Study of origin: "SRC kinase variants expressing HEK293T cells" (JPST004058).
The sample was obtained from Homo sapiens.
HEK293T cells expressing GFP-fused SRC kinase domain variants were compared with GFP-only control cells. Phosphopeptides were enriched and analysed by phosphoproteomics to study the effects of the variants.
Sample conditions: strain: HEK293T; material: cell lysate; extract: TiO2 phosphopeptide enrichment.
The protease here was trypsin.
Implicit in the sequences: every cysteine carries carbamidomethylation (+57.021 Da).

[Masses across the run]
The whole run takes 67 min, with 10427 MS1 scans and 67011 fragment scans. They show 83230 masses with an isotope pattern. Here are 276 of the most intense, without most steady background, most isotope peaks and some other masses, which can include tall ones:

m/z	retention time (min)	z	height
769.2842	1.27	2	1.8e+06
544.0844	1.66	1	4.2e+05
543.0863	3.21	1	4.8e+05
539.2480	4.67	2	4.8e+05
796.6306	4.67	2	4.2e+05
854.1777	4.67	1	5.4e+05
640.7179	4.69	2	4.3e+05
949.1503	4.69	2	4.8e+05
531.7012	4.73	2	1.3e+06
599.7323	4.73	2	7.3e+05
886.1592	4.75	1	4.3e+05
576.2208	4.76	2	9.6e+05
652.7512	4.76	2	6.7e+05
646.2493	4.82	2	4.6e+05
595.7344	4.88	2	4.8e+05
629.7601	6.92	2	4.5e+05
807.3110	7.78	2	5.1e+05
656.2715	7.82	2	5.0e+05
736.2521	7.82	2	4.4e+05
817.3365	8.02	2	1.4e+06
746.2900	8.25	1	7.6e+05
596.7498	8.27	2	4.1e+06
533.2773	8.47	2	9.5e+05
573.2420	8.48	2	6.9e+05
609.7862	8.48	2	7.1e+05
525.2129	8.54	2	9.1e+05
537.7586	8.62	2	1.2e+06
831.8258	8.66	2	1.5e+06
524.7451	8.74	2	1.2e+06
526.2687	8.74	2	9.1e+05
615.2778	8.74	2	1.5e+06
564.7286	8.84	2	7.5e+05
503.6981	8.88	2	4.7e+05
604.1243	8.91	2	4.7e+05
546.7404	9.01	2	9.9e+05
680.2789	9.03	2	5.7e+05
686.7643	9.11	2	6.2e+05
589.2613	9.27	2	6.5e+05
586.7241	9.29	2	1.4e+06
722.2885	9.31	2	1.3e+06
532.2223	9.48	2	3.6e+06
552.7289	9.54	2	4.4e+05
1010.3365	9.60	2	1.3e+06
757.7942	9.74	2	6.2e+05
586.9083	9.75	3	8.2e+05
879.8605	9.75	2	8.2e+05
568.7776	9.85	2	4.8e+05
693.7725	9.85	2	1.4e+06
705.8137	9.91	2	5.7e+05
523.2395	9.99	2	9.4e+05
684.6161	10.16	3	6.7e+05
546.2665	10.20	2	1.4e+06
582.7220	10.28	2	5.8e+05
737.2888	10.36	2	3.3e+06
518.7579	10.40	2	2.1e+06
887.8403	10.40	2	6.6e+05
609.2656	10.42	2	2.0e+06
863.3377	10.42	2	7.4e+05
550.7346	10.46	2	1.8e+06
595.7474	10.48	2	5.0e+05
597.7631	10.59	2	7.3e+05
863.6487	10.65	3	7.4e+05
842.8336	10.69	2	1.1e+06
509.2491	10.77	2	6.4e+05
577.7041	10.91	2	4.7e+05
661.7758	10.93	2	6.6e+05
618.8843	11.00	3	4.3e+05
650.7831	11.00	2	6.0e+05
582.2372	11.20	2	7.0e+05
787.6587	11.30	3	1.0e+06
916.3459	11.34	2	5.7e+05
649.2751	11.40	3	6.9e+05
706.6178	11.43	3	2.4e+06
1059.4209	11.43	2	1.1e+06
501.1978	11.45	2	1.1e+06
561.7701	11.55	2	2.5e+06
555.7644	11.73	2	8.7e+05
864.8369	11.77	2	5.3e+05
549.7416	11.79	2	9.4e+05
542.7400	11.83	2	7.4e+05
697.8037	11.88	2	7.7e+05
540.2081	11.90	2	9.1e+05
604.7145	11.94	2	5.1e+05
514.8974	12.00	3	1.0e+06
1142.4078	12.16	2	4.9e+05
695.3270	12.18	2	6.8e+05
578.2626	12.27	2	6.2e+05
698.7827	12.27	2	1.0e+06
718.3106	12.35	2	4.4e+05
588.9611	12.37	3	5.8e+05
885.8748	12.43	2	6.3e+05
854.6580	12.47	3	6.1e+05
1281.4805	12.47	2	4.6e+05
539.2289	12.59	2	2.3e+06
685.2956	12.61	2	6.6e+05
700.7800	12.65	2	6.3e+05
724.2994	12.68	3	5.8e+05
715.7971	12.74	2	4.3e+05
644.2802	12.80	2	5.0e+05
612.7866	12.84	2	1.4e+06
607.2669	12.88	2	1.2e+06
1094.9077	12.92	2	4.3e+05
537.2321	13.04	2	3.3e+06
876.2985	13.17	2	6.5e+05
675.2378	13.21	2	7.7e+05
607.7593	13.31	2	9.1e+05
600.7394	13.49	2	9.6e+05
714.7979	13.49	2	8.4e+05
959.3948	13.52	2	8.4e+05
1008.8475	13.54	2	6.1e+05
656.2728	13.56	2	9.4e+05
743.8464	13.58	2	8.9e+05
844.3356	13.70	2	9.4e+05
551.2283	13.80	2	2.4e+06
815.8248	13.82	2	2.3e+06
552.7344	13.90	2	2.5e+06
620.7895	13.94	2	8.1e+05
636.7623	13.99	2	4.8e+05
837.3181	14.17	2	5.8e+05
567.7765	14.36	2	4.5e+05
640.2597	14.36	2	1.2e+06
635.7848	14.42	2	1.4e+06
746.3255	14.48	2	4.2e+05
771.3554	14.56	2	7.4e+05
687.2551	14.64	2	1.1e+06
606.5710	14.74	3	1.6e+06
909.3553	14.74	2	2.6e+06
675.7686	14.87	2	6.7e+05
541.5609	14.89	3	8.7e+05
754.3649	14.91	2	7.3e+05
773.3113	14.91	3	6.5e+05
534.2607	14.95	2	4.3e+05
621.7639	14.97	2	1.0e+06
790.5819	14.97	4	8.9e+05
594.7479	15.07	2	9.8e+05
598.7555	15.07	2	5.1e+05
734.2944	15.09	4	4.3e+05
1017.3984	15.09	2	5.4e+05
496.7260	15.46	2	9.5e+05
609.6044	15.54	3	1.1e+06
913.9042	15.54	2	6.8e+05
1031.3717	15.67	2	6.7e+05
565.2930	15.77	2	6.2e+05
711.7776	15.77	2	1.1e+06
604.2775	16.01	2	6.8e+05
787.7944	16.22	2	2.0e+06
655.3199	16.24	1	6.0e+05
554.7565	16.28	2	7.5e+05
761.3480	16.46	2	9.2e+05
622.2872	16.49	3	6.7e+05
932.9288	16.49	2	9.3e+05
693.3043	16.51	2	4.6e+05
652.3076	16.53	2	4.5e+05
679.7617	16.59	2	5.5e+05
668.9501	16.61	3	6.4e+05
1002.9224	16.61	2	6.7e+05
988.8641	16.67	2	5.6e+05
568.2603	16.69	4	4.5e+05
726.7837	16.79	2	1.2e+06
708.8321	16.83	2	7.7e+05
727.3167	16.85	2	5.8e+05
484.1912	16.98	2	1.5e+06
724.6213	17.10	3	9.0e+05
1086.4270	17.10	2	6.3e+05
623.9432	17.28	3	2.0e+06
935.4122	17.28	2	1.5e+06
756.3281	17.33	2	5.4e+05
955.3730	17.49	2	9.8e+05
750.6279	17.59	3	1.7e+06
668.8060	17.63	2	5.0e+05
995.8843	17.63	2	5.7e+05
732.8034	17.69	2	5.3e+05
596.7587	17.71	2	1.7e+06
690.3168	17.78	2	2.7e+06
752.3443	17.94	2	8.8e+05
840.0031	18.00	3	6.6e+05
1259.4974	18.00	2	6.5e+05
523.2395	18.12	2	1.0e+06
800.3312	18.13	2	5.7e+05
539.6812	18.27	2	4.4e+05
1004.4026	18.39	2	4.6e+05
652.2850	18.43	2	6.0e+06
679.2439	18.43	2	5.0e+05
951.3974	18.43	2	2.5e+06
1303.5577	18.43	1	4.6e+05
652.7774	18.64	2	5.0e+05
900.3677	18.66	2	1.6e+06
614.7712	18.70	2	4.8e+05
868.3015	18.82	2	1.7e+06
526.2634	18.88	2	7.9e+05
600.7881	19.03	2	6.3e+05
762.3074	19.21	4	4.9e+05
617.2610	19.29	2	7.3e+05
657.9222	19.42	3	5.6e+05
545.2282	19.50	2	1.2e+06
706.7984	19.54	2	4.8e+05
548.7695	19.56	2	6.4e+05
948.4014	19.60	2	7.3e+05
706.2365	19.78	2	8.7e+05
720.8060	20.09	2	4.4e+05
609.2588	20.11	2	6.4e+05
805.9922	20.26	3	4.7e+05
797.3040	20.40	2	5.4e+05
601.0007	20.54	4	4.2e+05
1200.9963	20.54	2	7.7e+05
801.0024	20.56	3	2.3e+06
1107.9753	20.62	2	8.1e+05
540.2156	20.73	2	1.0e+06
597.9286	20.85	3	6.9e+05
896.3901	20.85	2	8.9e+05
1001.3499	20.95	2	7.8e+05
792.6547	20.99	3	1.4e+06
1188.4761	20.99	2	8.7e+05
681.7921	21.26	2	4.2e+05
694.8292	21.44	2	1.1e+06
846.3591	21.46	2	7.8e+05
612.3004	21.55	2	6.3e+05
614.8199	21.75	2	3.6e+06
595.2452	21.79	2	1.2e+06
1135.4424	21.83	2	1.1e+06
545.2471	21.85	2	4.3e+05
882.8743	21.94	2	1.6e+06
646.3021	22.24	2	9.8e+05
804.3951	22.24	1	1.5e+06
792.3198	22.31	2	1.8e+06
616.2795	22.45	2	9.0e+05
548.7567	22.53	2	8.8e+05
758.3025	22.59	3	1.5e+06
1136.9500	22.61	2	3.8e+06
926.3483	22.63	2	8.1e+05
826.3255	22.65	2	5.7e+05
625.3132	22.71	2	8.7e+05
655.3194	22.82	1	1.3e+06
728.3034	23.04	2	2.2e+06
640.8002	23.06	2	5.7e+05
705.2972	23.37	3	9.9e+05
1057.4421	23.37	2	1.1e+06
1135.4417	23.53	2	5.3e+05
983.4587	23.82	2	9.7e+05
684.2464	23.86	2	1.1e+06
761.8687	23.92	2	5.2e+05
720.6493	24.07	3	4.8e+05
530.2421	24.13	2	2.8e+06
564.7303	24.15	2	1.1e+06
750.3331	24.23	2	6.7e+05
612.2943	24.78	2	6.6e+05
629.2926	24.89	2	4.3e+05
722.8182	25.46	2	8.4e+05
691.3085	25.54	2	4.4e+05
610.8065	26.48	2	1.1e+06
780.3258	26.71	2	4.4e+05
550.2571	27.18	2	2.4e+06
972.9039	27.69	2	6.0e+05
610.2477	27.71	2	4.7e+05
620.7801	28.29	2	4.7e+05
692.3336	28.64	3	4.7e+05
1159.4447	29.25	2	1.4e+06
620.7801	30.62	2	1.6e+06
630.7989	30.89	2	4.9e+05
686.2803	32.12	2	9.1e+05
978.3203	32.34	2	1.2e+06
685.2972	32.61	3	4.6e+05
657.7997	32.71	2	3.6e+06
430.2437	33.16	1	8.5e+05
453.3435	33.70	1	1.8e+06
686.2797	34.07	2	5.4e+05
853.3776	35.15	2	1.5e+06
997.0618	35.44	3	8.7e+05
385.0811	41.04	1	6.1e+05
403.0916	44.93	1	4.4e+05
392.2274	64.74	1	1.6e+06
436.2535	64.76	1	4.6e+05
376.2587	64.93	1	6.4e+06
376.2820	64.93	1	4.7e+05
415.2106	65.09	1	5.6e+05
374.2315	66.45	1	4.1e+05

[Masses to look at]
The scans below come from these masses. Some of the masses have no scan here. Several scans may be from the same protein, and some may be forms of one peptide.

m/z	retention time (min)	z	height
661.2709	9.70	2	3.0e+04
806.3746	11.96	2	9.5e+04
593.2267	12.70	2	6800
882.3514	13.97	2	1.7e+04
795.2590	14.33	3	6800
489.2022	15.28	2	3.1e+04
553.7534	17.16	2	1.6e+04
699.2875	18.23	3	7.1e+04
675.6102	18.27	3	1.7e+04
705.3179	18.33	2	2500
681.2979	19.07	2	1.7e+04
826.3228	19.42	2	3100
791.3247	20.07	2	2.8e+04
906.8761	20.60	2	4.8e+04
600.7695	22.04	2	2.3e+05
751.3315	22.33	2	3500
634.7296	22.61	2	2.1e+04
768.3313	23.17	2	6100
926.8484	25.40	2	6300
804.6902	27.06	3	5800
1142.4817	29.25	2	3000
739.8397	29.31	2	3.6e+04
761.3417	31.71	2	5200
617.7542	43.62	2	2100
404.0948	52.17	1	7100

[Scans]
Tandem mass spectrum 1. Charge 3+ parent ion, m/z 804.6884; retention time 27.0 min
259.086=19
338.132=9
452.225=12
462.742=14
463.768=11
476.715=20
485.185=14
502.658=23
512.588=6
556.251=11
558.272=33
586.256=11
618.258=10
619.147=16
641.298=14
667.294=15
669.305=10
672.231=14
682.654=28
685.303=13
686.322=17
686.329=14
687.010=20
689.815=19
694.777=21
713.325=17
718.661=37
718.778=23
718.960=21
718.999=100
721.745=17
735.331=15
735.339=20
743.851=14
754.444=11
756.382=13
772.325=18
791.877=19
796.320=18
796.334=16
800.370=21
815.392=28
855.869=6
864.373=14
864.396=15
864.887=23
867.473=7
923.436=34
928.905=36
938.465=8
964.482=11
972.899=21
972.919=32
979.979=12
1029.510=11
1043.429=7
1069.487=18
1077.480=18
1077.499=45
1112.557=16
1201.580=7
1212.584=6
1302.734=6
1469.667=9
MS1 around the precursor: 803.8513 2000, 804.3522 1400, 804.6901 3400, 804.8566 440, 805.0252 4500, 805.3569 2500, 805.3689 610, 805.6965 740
Putative IDs:
* EEPLSEEEPCTSTAIAS[Phospho]PEKK (very likely, 90%)
From: Nucleolar protein 58 (NOP58, Q9Y2X3)
Assigned peaks: 718.661 = y19^3, 928.905 = y16^2, 923.436 = y17-H3PO4^2, 815.392 = y15-H3PO4^2, 735.339 = y13^2, 1077.480 = y19^2, 796.334 = b7-H2O, 667.294 = b6-H2O, 864.373 = y15^2, 485.185 = int EEEP, 685.303 = b6, 979.979 = y18-H3PO4^2, 556.251 = b5, 463.768 = y9-H3PO4^2, 754.444 = y7-H3PO4, 618.258 = int PCTSTA, 1469.667 = y13, 338.132 = b3-H2O, 855.869 = y15-NH3^2, 1212.584 = y11

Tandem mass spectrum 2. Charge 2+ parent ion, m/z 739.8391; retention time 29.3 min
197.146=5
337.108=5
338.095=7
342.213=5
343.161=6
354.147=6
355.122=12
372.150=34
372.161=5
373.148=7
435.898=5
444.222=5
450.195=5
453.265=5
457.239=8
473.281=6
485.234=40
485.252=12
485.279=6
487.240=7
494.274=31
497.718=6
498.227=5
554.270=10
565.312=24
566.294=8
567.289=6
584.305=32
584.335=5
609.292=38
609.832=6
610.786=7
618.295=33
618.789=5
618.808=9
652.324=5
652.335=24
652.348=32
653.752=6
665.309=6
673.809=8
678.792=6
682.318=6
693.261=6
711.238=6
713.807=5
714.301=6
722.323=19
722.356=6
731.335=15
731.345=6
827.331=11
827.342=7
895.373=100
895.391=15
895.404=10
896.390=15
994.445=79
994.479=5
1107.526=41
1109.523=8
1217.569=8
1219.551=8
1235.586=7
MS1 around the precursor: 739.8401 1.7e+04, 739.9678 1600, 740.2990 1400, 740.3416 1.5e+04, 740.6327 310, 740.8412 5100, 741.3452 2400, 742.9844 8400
Putative IDs:
* DQQLVY[Phospho]SAGVYR (near certain, 99%)
From: Anaphase-promoting complex subunit 2 (ANAPC2, Q9UJX6)
Assigned peaks: 895.373 = y7, 994.445 = y8, 1107.526 = y9, 485.234 = b4, 609.292 = y10-H2O^2, 372.150 = b3, 618.295 = y10^2, 584.305 = b5, 494.274 = y4, 565.312 = y5, 652.335 = y6, 731.335 = precursor-NH3^2, 355.122 = b3-NH3, 827.331 = b6, 554.270 = y9^2, 566.294 = b5-H2O, 673.809 = y11-NH3^2, 1217.569 = y10-H2O, 457.239 = a4, 1235.586 = y10, 497.718 = y8^2, 354.147 = b3-H2O, 682.318 = y11^2

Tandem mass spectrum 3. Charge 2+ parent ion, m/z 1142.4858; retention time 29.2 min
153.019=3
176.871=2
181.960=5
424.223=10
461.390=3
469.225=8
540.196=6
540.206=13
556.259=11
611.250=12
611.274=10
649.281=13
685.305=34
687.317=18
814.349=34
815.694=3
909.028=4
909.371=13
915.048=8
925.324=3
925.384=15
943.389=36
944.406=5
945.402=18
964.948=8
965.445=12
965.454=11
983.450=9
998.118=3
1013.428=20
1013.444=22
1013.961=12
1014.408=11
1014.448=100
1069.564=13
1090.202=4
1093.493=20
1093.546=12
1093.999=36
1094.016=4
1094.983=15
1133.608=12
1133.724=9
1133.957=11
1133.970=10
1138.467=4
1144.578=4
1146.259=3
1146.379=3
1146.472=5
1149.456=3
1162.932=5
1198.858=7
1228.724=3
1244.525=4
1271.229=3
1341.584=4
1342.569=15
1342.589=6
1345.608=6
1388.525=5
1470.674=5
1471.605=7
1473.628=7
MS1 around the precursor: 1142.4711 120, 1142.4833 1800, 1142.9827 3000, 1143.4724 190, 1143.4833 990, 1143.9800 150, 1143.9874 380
Relative to scan 1, the neutral mass is about 128.09 Da lighter. Recurring here: that scan's b5 and b6. Moved by the same mass, divided by the ion's charge: that scan's y13 to 1341.584 (y12 here), y19^2 to 1013.444 (y18^2 here).
Putative IDs:
* EEPLSEEEPCTSTAIAS[Phospho]PEK (near certain, 99%)
From: Nucleolar protein 58 (NOP58, Q9Y2X3)
Assigned peaks: 1093.999 = precursor-H3PO4^2 iso1, 943.389 = b8, 685.305 = b6, 814.349 = b7, 1013.444 = y18^2, 1093.493 = precursor-H3PO4^2, 925.384 = b8-H2O, 540.206 = y4, 965.445 = y9-H2O, 611.250 = y5, 556.259 = b5, 1133.970 = precursor-NH3^2, 983.450 = y9, 469.225 = b4, 1471.605 = b13-H2O, 1342.589 = y12 iso1, 1388.525 = b12, 1244.525 = y11, 1341.584 = y12

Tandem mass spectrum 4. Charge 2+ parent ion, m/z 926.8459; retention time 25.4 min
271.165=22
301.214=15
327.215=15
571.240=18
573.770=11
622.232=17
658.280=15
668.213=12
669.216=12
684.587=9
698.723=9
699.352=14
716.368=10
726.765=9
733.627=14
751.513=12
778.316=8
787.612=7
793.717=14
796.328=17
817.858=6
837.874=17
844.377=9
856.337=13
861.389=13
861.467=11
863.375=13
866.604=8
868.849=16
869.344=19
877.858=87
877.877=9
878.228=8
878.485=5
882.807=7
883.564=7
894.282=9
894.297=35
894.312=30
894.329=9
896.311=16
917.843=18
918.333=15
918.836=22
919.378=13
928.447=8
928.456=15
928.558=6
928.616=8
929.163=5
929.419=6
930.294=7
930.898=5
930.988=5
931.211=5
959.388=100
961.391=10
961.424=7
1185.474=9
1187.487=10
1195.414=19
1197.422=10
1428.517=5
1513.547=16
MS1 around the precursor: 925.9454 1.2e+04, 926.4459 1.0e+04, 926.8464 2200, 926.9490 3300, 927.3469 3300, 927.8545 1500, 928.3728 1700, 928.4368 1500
Putative IDs:
* NREEEWDPEY[Phospho]T[Phospho]PK (very likely, 90%)
From: Thyroid hormone receptor-associated protein 3 (THRAP3, Q9Y2W1)
Assigned peaks: 959.388 = b7, 877.858 = precursor-H3PO4^2, 894.312 = y6, 918.836 = precursor-NH3^2 iso1, 1195.414 = y8, 917.843 = precursor-H2O^2, 796.328 = y6-H3PO4, 658.280 = b5, 918.333 = precursor-NH3^2, 668.213 = y4, 1185.474 = b9, 1428.517 = b10

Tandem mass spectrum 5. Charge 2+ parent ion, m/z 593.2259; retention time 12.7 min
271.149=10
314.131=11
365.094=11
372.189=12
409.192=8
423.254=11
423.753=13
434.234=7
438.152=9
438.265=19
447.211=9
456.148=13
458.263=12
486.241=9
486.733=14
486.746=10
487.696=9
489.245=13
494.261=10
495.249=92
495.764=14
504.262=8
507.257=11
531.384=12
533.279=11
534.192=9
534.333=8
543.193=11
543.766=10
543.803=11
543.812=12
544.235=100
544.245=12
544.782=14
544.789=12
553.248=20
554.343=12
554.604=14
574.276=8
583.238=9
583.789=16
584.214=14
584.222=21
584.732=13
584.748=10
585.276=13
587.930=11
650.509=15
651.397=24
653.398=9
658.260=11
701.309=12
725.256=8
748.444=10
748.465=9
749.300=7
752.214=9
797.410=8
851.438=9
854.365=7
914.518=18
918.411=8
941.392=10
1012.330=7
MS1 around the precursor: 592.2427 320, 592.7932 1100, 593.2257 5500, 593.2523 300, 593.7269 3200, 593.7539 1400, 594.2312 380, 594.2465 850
Putative IDs:
* RNS[Phospho]S[Phospho]FSTAR (toss-up, 45%)
* RNS[Phospho]SFS[Phospho]TAR (long shot, 25%)
* RNS[Phospho]SFST[Phospho]AR (long shot, 10%)
* RNSS[Phospho]FS[Phospho]TAR (long shot, 5%)
From: SH3 and PX domain-containing protein 2A (SH3PXD2A, Q5TCZ1)
Assigned peaks for the leading candidate: 544.235 = precursor-H3PO4^2, 584.222 = precursor-H2O^2, 271.149 = b2, 752.214 = b5, 438.152 = b3, 434.234 = y4, 1012.330 = y8-NH3

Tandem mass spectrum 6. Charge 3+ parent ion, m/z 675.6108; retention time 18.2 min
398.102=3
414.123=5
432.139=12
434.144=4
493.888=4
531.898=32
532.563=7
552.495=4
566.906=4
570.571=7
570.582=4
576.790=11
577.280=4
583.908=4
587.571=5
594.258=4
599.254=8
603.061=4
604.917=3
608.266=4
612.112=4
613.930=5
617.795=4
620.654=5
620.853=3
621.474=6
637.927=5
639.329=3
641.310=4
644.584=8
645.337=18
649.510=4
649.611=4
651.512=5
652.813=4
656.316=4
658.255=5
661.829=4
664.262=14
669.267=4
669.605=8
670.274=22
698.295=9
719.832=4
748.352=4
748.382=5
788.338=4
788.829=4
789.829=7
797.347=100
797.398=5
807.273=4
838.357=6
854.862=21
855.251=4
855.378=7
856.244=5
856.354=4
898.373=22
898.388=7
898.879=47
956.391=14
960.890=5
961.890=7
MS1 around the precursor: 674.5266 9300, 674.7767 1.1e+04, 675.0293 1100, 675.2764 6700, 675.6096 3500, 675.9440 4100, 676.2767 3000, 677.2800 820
Putative IDs:
* NDSDPTY[Phospho]GQQGHPNTWK (very likely, 90%)
From: Lipoma-preferred partner (LPP, Q93052)
Assigned peaks: 797.347 = y13^2, 898.879 = y15^2 iso1, 898.373 = y15^2, 854.862 = y14^2, 645.337 = y5, 432.139 = b4, 576.790 = y10^2, 698.295 = y11^2, 599.254 = y15^3, 669.605 = precursor-H2O^3, 414.123 = b4-H2O, 856.244 = b7-NH3, 788.829 = y13-NH3^2, 855.251 = b7-H2O, 788.338 = y13-H2O^2

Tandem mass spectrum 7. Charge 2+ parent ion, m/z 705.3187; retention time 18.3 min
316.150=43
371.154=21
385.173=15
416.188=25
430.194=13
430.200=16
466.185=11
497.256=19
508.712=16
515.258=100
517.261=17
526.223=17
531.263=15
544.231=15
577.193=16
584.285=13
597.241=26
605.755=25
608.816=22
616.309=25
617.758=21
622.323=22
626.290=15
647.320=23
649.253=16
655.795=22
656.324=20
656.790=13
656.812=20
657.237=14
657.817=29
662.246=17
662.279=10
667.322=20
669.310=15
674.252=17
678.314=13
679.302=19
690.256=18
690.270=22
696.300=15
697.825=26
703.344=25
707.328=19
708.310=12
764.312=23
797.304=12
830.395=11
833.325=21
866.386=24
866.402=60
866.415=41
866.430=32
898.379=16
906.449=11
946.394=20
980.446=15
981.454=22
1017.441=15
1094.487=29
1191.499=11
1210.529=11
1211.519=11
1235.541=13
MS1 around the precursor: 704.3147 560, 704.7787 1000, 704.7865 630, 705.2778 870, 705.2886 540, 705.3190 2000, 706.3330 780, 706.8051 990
Putative IDs:
* SLDNNYSTPNER (near certain, 99%)
From: Catenin delta-1 (CTNND1, O60716)
Assigned peaks: 515.258 = y4, 866.402 = y7, 316.150 = b3, 1094.487 = y9, 616.309 = y5, 703.344 = y6, 690.270 = b6-NH3, 526.223 = b5-H2O, 980.446 = y8, 544.231 = b5, 430.194 = b4, 1191.499 = y10-H2O

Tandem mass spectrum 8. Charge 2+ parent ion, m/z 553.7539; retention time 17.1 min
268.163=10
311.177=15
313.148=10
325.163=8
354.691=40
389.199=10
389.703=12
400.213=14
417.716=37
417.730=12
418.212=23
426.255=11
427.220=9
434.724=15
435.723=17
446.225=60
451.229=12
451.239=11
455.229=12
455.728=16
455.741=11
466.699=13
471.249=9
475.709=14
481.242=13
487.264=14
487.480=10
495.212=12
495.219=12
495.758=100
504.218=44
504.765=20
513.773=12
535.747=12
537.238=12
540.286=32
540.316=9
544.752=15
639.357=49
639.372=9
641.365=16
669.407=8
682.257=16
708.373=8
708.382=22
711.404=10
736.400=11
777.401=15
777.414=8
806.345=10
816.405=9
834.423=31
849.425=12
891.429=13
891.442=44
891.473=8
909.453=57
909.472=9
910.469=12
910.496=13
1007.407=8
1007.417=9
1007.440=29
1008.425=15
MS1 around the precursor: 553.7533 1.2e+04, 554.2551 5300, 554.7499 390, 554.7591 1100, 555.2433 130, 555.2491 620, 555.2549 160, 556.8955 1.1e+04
Putative IDs:
* VGGSS[Phospho]VDLHR (near certain, 98%)
From: Catenin delta-1 (CTNND1, O60716)
Assigned peaks: 909.453 = y9-H3PO4, 639.357 = y5, 504.218 = y9^2, 354.691 = y6-H3PO4^2, 417.716 = b9-H3PO4^2, 540.286 = y4, 834.423 = b9-H3PO4, 1007.440 = y9, 708.382 = y6-H3PO4, 504.765 = precursor-H3PO4^2, 682.257 = b7, 544.752 = precursor-H2O^2, 311.177 = y5-H2O^2, 475.709 = y8^2, 466.699 = b9^2, 495.212 = y9-H2O^2, 455.229 = y9-H3PO4^2, 806.345 = y6

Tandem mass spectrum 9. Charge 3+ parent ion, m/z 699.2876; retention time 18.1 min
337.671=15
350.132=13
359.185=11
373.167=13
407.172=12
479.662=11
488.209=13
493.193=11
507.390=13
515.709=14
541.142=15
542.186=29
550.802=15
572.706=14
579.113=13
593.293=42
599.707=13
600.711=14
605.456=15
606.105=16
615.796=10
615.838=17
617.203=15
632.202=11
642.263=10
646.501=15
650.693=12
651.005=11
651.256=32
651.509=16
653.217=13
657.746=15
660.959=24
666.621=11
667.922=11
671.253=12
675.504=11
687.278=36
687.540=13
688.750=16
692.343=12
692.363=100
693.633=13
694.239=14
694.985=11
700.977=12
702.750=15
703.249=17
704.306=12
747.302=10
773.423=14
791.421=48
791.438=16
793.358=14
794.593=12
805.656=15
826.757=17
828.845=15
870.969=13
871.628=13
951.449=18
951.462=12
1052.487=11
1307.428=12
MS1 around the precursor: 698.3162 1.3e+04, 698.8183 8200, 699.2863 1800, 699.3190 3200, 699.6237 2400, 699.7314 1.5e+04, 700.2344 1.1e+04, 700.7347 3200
Putative IDs:
* KEDDSSQS[Phospho]STCVVDTTTR (long shot, 25%)
* KEDDSS[Phospho]QSSTCVVDTTTR (long shot, 25%)
* KEDDS[Phospho]SQSSTCVVDTTTR (long shot, 20%)
* KEDDSSQSS[Phospho]TCVVDTTTR (long shot, 20%)
From: Transmembrane protein 201 (TMEM201, Q5SNT2)
Assigned peaks for the leading candidate: 692.363 = y6, 791.421 = y7, 593.293 = y5, 703.249 = b12^2 iso1, 337.671 = y6-H2O^2, 702.750 = b12^2, 773.423 = y7-H2O, 694.239 = b12-NH3^2, 373.167 = b3, 653.217 = b11^2, 951.462 = y8, 1052.487 = y9, 666.621 = precursor-H3PO4^3

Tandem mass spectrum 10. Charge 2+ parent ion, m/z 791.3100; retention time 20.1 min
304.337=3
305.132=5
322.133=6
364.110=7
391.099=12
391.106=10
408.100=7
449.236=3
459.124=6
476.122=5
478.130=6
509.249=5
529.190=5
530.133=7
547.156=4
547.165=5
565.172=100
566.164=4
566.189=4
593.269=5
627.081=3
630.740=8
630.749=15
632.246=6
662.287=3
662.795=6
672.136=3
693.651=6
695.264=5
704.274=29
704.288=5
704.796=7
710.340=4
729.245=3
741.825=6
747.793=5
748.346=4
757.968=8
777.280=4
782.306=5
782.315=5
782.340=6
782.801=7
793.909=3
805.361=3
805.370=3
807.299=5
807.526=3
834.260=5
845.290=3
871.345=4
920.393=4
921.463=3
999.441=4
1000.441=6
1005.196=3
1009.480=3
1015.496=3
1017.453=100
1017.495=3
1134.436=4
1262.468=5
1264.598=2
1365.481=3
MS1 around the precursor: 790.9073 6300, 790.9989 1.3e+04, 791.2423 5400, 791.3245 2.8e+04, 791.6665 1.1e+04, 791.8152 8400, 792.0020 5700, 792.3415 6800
Putative IDs:
* SSFY[Phospho]PDGGDQETAK (near certain, 99%)
From: Bcl-2-associated transcription factor 1 (BCLAF1, Q9NYF8)
Assigned peaks: 1017.453 = y10, 565.172 = b4, 704.274 = y12^2, 391.106 = int FY[Phospho], 630.740 = y11^2, 782.801 = precursor-NH3^2, 695.264 = y12-H2O^2, 747.793 = y13^2, 782.306 = precursor-H2O^2, 834.260 = b7, 999.441 = y10-H2O, 547.156 = b4-H2O, 920.393 = y9, 748.346 = y7, 805.370 = y8

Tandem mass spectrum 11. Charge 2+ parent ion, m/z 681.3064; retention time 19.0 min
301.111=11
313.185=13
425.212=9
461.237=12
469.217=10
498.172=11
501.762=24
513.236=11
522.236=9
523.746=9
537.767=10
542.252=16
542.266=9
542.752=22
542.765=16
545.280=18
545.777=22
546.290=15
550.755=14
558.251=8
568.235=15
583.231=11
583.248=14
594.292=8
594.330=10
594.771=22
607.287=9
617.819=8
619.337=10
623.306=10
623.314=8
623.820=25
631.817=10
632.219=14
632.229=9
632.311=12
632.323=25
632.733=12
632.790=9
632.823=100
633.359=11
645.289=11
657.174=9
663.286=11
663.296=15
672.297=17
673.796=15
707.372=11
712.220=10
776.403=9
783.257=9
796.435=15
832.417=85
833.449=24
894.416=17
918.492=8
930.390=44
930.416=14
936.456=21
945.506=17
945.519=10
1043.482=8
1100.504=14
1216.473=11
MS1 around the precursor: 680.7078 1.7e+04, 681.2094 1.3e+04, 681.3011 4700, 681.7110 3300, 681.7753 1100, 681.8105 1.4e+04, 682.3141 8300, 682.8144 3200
Putative IDs:
* SSSGLGS[Phospho]SGSLSQK (toss-up, 45%)
* SSSGLGSS[Phospho]GSLSQK (long shot, 25%)
* SSSGLGSSGSLS[Phospho]QK (long shot, 10%)
* SSSGLGSSGS[Phospho]LSQK (long shot, 10%)
From: Mediator of RNA polymerase II transcription subunit 1 (MED1, Q15648)
Assigned peaks for the leading candidate: 832.417 = y9-H3PO4, 930.390 = y9, 501.762 = y11-H3PO4^2, 545.777 = y12-H3PO4^2 iso1, 545.280 = y12-H3PO4^2, 672.297 = precursor-H2O^2, 945.506 = y10-H3PO4, 1100.504 = y11, 550.755 = y11^2, 632.311 = precursor-H3PO4^2, 301.111 = b4-H2O, 645.289 = b8-H3PO4, 513.236 = y10-H2O^2, 619.337 = y6, 522.236 = y10^2, 558.251 = b7-H3PO4, 1043.482 = y10

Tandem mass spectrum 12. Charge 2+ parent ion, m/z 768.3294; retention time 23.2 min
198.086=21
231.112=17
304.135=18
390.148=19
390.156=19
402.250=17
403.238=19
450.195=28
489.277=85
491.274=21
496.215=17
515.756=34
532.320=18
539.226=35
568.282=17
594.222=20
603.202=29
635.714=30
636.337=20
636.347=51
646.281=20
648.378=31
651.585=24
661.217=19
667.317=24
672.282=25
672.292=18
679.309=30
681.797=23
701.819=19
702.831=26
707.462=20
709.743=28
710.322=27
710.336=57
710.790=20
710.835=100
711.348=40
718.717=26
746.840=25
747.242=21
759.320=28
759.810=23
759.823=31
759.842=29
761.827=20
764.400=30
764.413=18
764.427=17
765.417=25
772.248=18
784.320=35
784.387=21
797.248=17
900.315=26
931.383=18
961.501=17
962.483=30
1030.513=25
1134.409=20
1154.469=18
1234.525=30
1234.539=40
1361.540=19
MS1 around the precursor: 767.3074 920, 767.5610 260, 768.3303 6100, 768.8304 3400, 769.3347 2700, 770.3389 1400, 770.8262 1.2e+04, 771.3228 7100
Putative IDs:
* SSQSSS[Phospho]QQFSGIGR (toss-up, 50%)
* SSQSS[Phospho]SQQFSGIGR (long shot, 35%)
* SSQS[Phospho]SSQQFSGIGR (long shot, 10%)
From: Probable ATP-dependent RNA helicase DDX17 (DDX17, Q92841)
Assigned peaks for the leading candidate: 489.277 = y5, 636.347 = y6, 759.823 = precursor-H2O^2 iso1, 764.400 = y7, 759.320 = precursor-H2O^2, 900.315 = b8, 759.810 = precursor-NH3^2, 1134.409 = b10, 390.156 = b4, 1361.540 = b13, 772.248 = b7, 672.292 = y12-H2O^2, 568.282 = y11-H3PO4^2, 402.250 = y4, 961.501 = y9-H3PO4

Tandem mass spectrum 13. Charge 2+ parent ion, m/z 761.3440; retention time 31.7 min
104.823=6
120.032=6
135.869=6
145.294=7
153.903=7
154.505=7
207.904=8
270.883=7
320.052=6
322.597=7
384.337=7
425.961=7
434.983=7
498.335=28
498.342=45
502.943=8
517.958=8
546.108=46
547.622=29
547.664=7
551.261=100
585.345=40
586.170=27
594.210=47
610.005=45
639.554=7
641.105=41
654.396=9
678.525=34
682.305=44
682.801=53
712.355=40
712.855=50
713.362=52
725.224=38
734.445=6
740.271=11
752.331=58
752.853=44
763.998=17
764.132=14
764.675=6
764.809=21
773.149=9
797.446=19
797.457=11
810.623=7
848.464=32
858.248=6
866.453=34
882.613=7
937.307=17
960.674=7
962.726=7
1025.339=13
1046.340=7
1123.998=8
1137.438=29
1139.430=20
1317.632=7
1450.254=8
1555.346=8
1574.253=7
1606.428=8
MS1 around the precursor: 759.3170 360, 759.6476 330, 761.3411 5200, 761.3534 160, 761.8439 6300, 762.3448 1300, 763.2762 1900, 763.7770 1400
Putative IDs:
* ASFDHS[Phospho]PDSLPLR (very likely, 90%)
From: Lysine-specific histone demethylase 2 (KDM1B, Q8NB78)
Assigned peaks: 551.261 = y9^2, 752.331 = precursor-H2O^2, 682.801 = y11^2 iso1, 713.362 = precursor-H3PO4^2 iso2, 712.855 = precursor-H3PO4^2 iso1, 498.342 = y4, 682.305 = y11^2, 712.355 = precursor-H3PO4^2, 725.224 = b6, 1137.438 = b10, 937.307 = b8, 797.457 = y7

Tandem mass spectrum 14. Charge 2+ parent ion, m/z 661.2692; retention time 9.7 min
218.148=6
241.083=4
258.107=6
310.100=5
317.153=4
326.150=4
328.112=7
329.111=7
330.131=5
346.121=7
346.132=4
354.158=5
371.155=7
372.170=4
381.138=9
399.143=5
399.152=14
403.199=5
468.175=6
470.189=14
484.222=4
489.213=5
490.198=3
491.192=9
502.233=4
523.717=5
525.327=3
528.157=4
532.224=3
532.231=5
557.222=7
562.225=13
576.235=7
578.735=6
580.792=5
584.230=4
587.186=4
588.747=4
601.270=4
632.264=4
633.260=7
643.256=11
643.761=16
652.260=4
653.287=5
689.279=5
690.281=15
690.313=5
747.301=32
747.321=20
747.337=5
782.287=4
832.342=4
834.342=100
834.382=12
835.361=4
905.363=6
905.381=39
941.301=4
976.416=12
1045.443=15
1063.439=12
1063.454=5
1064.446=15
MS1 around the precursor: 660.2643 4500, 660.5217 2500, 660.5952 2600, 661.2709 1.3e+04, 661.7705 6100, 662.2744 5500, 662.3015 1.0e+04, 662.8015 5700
Putative IDs:
* EESAASGGAAY[Phospho]TK (near certain, 99%)
From: Thyroid hormone receptor-associated protein 3 (THRAP3, Q9Y2W1)
Assigned peaks: 834.342 = y8, 905.381 = y9, 747.301 = y7, 1045.443 = y11-H2O, 690.281 = y6, 1064.446 = y11 iso1, 470.189 = b5-H2O, 399.152 = b4-H2O, 562.225 = y4, 976.416 = y10, 1063.439 = y11, 491.192 = y3, 346.121 = b3, 557.222 = b6-H2O, 633.260 = y5, 328.112 = b3-H2O, 689.279 = b8, 523.717 = y11-NH3^2, 632.264 = b7, 241.083 = b2-H2O, 652.260 = precursor-H2O^2, 532.224 = y11^2

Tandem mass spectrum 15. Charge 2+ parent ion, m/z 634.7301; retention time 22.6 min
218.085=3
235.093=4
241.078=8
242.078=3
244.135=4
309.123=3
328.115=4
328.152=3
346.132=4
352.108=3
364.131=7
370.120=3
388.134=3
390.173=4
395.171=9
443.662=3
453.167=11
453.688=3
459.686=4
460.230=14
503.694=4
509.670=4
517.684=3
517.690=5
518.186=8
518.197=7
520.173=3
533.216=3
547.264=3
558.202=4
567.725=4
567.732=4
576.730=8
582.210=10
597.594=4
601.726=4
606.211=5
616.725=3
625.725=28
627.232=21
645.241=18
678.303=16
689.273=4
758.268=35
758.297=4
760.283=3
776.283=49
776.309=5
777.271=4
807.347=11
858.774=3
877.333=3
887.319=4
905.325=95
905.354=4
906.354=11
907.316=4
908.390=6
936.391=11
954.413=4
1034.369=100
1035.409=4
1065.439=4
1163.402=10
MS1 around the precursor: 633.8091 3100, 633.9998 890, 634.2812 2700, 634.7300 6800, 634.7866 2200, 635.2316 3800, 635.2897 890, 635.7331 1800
Putative IDs:
* RS[Phospho]SFSMEEES (toss-up, 50%)
* RSS[Phospho]FSMEEES (toss-up, 45%)
From: Transcription factor E3 (TFE3, P19532)
Assigned peaks for the leading candidate: 1034.369 = b8, 905.325 = b7, 776.283 = b6, 758.268 = b6-H2O, 625.725 = precursor-H2O^2, 627.232 = b5-H2O, 645.241 = b5, 678.303 = b6-H3PO4, 460.230 = b4-H3PO4, 936.391 = b8-H3PO4, 453.167 = b7^2, 807.347 = b7-H3PO4, 1163.402 = b9, 582.210 = b9^2, 606.211 = y5-H2O, 235.093 = y2, 558.202 = b4, 1065.439 = b9-H3PO4, 887.319 = b7-H2O, 877.333 = a7, 533.216 = b9-H3PO4^2, 517.684 = b8^2, 388.134 = int EEE, 547.264 = b5-H3PO4

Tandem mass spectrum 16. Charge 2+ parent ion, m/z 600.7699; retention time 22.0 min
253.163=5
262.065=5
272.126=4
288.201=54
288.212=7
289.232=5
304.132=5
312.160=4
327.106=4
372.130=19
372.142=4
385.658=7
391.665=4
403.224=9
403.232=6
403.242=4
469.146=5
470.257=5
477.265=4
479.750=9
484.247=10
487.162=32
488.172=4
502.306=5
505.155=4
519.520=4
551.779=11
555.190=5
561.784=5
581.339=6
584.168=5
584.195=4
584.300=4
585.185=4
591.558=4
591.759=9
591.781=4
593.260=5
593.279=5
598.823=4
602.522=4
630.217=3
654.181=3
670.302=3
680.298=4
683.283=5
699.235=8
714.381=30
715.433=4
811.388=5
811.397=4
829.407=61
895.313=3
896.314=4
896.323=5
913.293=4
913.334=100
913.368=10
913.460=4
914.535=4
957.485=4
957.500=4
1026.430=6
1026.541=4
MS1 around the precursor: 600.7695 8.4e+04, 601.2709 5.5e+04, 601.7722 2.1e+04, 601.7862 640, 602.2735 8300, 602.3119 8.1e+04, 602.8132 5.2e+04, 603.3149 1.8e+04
Putative IDs:
* Y[Phospho]KDDPVDLR (near certain, 99%)
From: Thyroid hormone receptor-associated protein 3 (THRAP3, Q9Y2W1)
Assigned peaks: 913.334 = b7, 829.407 = y7, 288.201 = y2, 487.162 = b3, 714.381 = y6, 372.130 = b2, 551.779 = precursor-H3PO4^2, 591.759 = precursor-H2O^2, 699.235 = b5, 1026.430 = b8, 403.232 = y3, 581.339 = y5-H2O, 584.168 = b4-H2O, 502.306 = y4, 470.257 = y8-H2O^2, 469.146 = b3-H2O, 896.314 = b7-NH3, 957.500 = y8, 811.397 = y7-H2O, 895.313 = b7-H2O

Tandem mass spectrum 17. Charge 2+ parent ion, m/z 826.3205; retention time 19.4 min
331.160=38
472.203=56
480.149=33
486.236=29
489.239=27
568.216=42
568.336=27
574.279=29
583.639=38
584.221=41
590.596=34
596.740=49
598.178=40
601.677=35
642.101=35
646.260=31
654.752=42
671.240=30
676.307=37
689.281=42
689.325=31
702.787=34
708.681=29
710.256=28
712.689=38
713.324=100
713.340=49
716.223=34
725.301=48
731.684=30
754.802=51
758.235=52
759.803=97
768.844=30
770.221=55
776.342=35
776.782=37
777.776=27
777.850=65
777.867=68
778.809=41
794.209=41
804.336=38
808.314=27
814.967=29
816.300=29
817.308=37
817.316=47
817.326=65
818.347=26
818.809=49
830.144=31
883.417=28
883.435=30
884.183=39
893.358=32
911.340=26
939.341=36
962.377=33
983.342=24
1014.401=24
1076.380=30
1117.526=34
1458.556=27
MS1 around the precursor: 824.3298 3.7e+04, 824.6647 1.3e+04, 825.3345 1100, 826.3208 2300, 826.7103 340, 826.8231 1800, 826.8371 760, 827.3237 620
Putative IDs:
* HGSY[Phospho]EDAVHSGALND (toss-up, 50%)
* HGS[Phospho]YEDAVHSGALND (long shot, 35%)
From: T-complex protein 1 subunit alpha (TCP1, P17987)
Assigned peaks for the leading candidate: 713.324 = y7, 759.803 = b14^2, 472.203 = y5-NH3, 817.316 = precursor-H2O^2, 939.341 = b8, 702.787 = b13^2, 883.435 = y9, 1076.380 = b9, 489.239 = y5, 911.340 = a8

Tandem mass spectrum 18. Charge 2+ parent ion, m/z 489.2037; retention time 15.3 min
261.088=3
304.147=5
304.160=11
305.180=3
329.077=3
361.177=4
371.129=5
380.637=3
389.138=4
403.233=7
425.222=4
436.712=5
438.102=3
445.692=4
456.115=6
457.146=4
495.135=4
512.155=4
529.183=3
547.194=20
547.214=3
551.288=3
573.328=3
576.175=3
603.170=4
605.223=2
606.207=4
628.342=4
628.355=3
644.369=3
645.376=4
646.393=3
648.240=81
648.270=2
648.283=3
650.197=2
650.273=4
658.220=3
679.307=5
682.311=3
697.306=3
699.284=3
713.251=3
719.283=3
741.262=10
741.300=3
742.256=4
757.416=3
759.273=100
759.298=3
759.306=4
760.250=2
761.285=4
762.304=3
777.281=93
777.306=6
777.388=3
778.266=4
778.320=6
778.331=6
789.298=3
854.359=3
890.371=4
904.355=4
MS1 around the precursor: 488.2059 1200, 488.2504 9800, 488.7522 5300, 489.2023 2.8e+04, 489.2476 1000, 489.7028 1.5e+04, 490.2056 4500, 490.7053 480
Putative IDs:
* SLETY[Phospho]ER (near certain, 99%)
From: Vacuolar protein sorting-associated protein 72 homolog (VPS72, Q15906)
Assigned peaks: 759.273 = y5-H2O, 777.281 = y5, 648.240 = y4, 547.194 = y3, 304.160 = y2, 389.138 = y5^2, 603.170 = int ETY[Phospho]E, 890.371 = y6, 445.692 = y6^2, 380.637 = y5-NH3^2, 529.183 = y3-H2O, 760.250 = y5-NH3

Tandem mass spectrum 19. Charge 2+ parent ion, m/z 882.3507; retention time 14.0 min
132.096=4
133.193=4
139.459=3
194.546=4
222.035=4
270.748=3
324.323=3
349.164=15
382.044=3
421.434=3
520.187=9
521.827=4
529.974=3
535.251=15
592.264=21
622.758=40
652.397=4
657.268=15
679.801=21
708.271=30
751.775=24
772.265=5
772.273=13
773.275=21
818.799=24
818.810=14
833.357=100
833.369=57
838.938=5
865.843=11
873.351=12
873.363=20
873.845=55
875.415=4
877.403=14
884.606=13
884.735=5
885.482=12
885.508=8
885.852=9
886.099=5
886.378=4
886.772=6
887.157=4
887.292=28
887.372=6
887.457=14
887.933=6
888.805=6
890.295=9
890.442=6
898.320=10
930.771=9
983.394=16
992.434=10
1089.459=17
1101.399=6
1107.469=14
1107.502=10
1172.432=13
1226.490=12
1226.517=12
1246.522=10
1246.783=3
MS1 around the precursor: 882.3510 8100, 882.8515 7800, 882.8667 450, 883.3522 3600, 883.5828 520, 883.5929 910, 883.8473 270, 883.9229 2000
Putative IDs:
* Y[Phospho]YLHDDREGEGSDK (very likely, 85%)
* YY[Phospho]LHDDREGEGSDK (long shot, 15%)
From: Thyroid hormone receptor-associated protein 3 (THRAP3, Q9Y2W1)
Assigned peaks for the leading candidate: 833.357 = precursor-H3PO4^2, 873.845 = precursor-NH3^2, 622.758 = y11^2, 708.271 = b11^2, 887.292 = b6, 751.775 = b12^2, 592.264 = y6, 1089.459 = y10-H2O, 1107.469 = y10, 877.403 = y8, 772.273 = b5, 1172.432 = b8, 873.351 = precursor-H2O^2, 1226.490 = y11-H2O, 992.434 = y9, 520.187 = b3

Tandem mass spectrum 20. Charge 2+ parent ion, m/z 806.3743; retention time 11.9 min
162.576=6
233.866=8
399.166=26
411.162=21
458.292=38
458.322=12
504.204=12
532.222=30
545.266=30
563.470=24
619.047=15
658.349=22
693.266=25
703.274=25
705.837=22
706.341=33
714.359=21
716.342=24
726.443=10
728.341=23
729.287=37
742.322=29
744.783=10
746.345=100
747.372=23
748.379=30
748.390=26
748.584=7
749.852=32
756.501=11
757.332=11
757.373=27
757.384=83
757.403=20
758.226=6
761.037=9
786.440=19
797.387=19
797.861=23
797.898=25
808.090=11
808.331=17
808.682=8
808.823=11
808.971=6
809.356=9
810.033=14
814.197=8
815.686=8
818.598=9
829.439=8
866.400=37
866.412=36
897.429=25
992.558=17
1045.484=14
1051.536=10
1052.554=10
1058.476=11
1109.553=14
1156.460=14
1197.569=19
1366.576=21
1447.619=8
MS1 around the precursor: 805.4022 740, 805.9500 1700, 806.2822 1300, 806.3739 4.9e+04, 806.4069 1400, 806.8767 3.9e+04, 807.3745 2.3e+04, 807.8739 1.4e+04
Putative IDs:
* NSSQSGGKPGSS[Phospho]PITK (likely, 70%)
* NSSQSGGKPGS[Phospho]SPITK (long shot, 15%)
From: Mediator of RNA polymerase II transcription subunit 1 (MED1, Q15648)
Assigned peaks for the leading candidate: 746.345 = b8, 757.384 = precursor-H3PO4^2, 458.292 = y4, 866.400 = y8, 706.341 = y14^2 iso1, 399.166 = b4-H2O, 728.341 = b8-H2O, 797.861 = precursor-NH3^2, 705.837 = y14^2, 504.204 = b5, 1447.619 = b15-H2O

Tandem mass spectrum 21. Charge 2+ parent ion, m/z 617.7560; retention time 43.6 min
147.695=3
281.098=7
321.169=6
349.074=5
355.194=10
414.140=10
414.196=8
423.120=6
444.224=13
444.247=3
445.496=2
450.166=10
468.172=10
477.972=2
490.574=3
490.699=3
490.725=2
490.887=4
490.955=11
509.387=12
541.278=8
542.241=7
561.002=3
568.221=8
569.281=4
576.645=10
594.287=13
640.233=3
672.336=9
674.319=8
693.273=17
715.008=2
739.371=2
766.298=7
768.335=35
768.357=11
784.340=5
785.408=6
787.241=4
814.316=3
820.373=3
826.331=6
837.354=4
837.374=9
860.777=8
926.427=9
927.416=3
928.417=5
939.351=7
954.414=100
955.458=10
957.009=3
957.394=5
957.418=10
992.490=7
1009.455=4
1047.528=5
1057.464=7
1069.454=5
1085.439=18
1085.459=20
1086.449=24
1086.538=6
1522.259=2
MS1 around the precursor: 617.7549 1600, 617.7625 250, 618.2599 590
Putative IDs:
* Y[Phospho]GIKPEWMM (near certain, 98%)
From: Chromodomain-helicase-DNA-binding protein 4 (CHD4, Q14839) (or a close relative)
Assigned peaks: 954.414 = b7, 768.335 = b6, 1085.459 = b8, 693.273 = y5, 414.140 = b3, 541.278 = int KPEW, 1057.464 = a8, 542.241 = b4, 281.098 = y2

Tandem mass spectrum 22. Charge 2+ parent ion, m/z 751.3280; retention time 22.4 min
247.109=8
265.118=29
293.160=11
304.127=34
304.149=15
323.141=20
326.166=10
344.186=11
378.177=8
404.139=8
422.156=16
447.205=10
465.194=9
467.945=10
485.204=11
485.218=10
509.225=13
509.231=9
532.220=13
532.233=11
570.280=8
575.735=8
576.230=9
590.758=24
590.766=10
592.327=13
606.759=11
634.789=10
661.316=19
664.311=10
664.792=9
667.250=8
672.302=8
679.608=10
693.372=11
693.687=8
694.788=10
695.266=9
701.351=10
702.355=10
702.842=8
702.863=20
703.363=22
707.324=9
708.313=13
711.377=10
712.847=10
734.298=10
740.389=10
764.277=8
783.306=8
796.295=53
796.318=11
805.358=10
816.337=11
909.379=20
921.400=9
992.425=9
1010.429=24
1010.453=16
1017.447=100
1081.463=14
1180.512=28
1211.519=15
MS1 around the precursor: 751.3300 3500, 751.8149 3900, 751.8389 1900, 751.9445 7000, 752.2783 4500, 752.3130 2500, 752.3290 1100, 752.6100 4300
Relative to scan 10, this peptide measures about 79.96 Da lighter. The peaks in common include that scan's y8 and y10. Moved by the same mass, divided by the ion's charge: that scan's b4 to 485.204, y11^2 to 590.758.
Putative IDs:
* SSFYPDGGDQETAK (toss-up, 60%)
From: Bcl-2-associated transcription factor 1 (BCLAF1, Q9NYF8), if the peptide is right
Assigned peaks: 1017.447 = y10, 304.127 = b3-H2O, 1180.512 = y11, 590.758 = y11^2, 509.225 = y10^2, 485.204 = b4, 805.358 = y8

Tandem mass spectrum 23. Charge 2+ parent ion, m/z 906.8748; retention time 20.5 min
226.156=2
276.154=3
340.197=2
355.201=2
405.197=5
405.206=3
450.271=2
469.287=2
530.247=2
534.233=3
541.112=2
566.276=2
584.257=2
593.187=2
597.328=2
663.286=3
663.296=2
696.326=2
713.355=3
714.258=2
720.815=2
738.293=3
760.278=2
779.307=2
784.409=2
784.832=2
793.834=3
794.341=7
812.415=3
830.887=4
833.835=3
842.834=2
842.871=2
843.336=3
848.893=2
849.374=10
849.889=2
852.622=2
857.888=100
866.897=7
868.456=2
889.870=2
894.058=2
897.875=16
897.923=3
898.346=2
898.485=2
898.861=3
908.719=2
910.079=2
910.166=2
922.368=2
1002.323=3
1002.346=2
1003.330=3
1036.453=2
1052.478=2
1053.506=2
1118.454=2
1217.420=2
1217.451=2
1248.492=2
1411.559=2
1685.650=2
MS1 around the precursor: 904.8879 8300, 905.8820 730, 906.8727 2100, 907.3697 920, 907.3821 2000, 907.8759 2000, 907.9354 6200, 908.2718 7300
Putative IDs:
* WIMM[Oxidation]EAEGEWEEEK (toss-up, 60%)
* WIM[Oxidation]MEAEGEWEEEK (long shot, 30%)
From: Microtubule-actin cross-linking factor 1, isoforms 6/7 (MACF1, O94854)
Assigned peaks for the leading candidate: 897.875 = precursor-H2O^2, 849.374 = y6, 405.197 = y3, 276.154 = y2, 534.233 = y4, 898.346 = precursor-NH3^2

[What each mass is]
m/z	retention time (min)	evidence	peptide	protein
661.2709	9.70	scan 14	EESAASGGAAY[Phospho]TK	THRAP3
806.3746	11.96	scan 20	NSSQSGGKPGSS[Phospho]PITK (site uncertain)	MED1
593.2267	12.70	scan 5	RNS[Phospho]S[Phospho]FSTAR (site uncertain)	SH3PXD2A
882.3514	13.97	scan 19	Y[Phospho]YLHDDREGEGSDK (site uncertain)	THRAP3
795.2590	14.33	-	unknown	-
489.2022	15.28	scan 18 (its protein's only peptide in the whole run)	SLETY[Phospho]ER	VPS72 (rests on one peptide)
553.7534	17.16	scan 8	VGGSS[Phospho]VDLHR	CTNND1
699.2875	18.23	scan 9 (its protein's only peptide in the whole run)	KEDDSSQS[Phospho]STCVVDTTTR (site uncertain)	TMEM201 (rests on one peptide)
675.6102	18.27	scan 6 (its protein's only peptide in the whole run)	NDSDPTY[Phospho]GQQGHPNTWK	LPP (rests on one peptide)
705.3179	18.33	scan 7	SLDNNYSTPNER	CTNND1
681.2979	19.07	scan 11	SSSGLGS[Phospho]SGSLSQK (site uncertain)	MED1
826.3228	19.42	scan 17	HGSY[Phospho]EDAVHSGALND (site uncertain)	TCP1
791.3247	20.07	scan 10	SSFY[Phospho]PDGGDQETAK	BCLAF1
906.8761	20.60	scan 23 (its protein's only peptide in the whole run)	WIMM[Oxidation]EAEGEWEEEK (site uncertain)	MACF1 (rests on one peptide)
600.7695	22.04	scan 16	Y[Phospho]KDDPVDLR	THRAP3
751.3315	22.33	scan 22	SSFYPDGGDQETAK (uncertain)	BCLAF1, if the peptide is right
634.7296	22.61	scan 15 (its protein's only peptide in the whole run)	RS[Phospho]SFSMEEES (site uncertain)	TFE3 (rests on one peptide)
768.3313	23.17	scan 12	SSQSSS[Phospho]QQFSGIGR (site uncertain)	DDX17
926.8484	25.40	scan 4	NREEEWDPEY[Phospho]T[Phospho]PK	THRAP3
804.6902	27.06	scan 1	EEPLSEEEPCTSTAIAS[Phospho]PEKK	NOP58
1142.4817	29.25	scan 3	EEPLSEEEPCTSTAIAS[Phospho]PEK	NOP58
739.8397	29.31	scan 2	DQQLVY[Phospho]SAGVYR	ANAPC2
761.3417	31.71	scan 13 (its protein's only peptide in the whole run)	ASFDHS[Phospho]PDSLPLR	KDM1B (rests on one peptide)
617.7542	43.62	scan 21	Y[Phospho]GIKPEWMM	CHD4 (or a close relative)
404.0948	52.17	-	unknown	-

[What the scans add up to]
- Scans 1 and 3: 2 peptides of Nucleolar protein 58 (NOP58, Q9Y2X3). These scans cover residues 498-518 of its 529 residues.
- Scans 4, 14, 16 and 19: 4 peptides of Thyroid hormone receptor-associated protein 3 (THRAP3, Q9Y2W1). These scans cover residues 334-346, 710-718, 864-876 and 880-893 of its 955 residues.
- Scans 7 and 8: 2 peptides of Catenin delta-1 (CTNND1, O60716). These scans cover residues 265-274 and 899-910 of its 968 residues.
- Scans 11 and 20: 2 peptides of Mediator of RNA polymerase II transcription subunit 1 (MED1, Q15648). These scans cover residues 1145-1160 and 1245-1258 of its 1581 residues.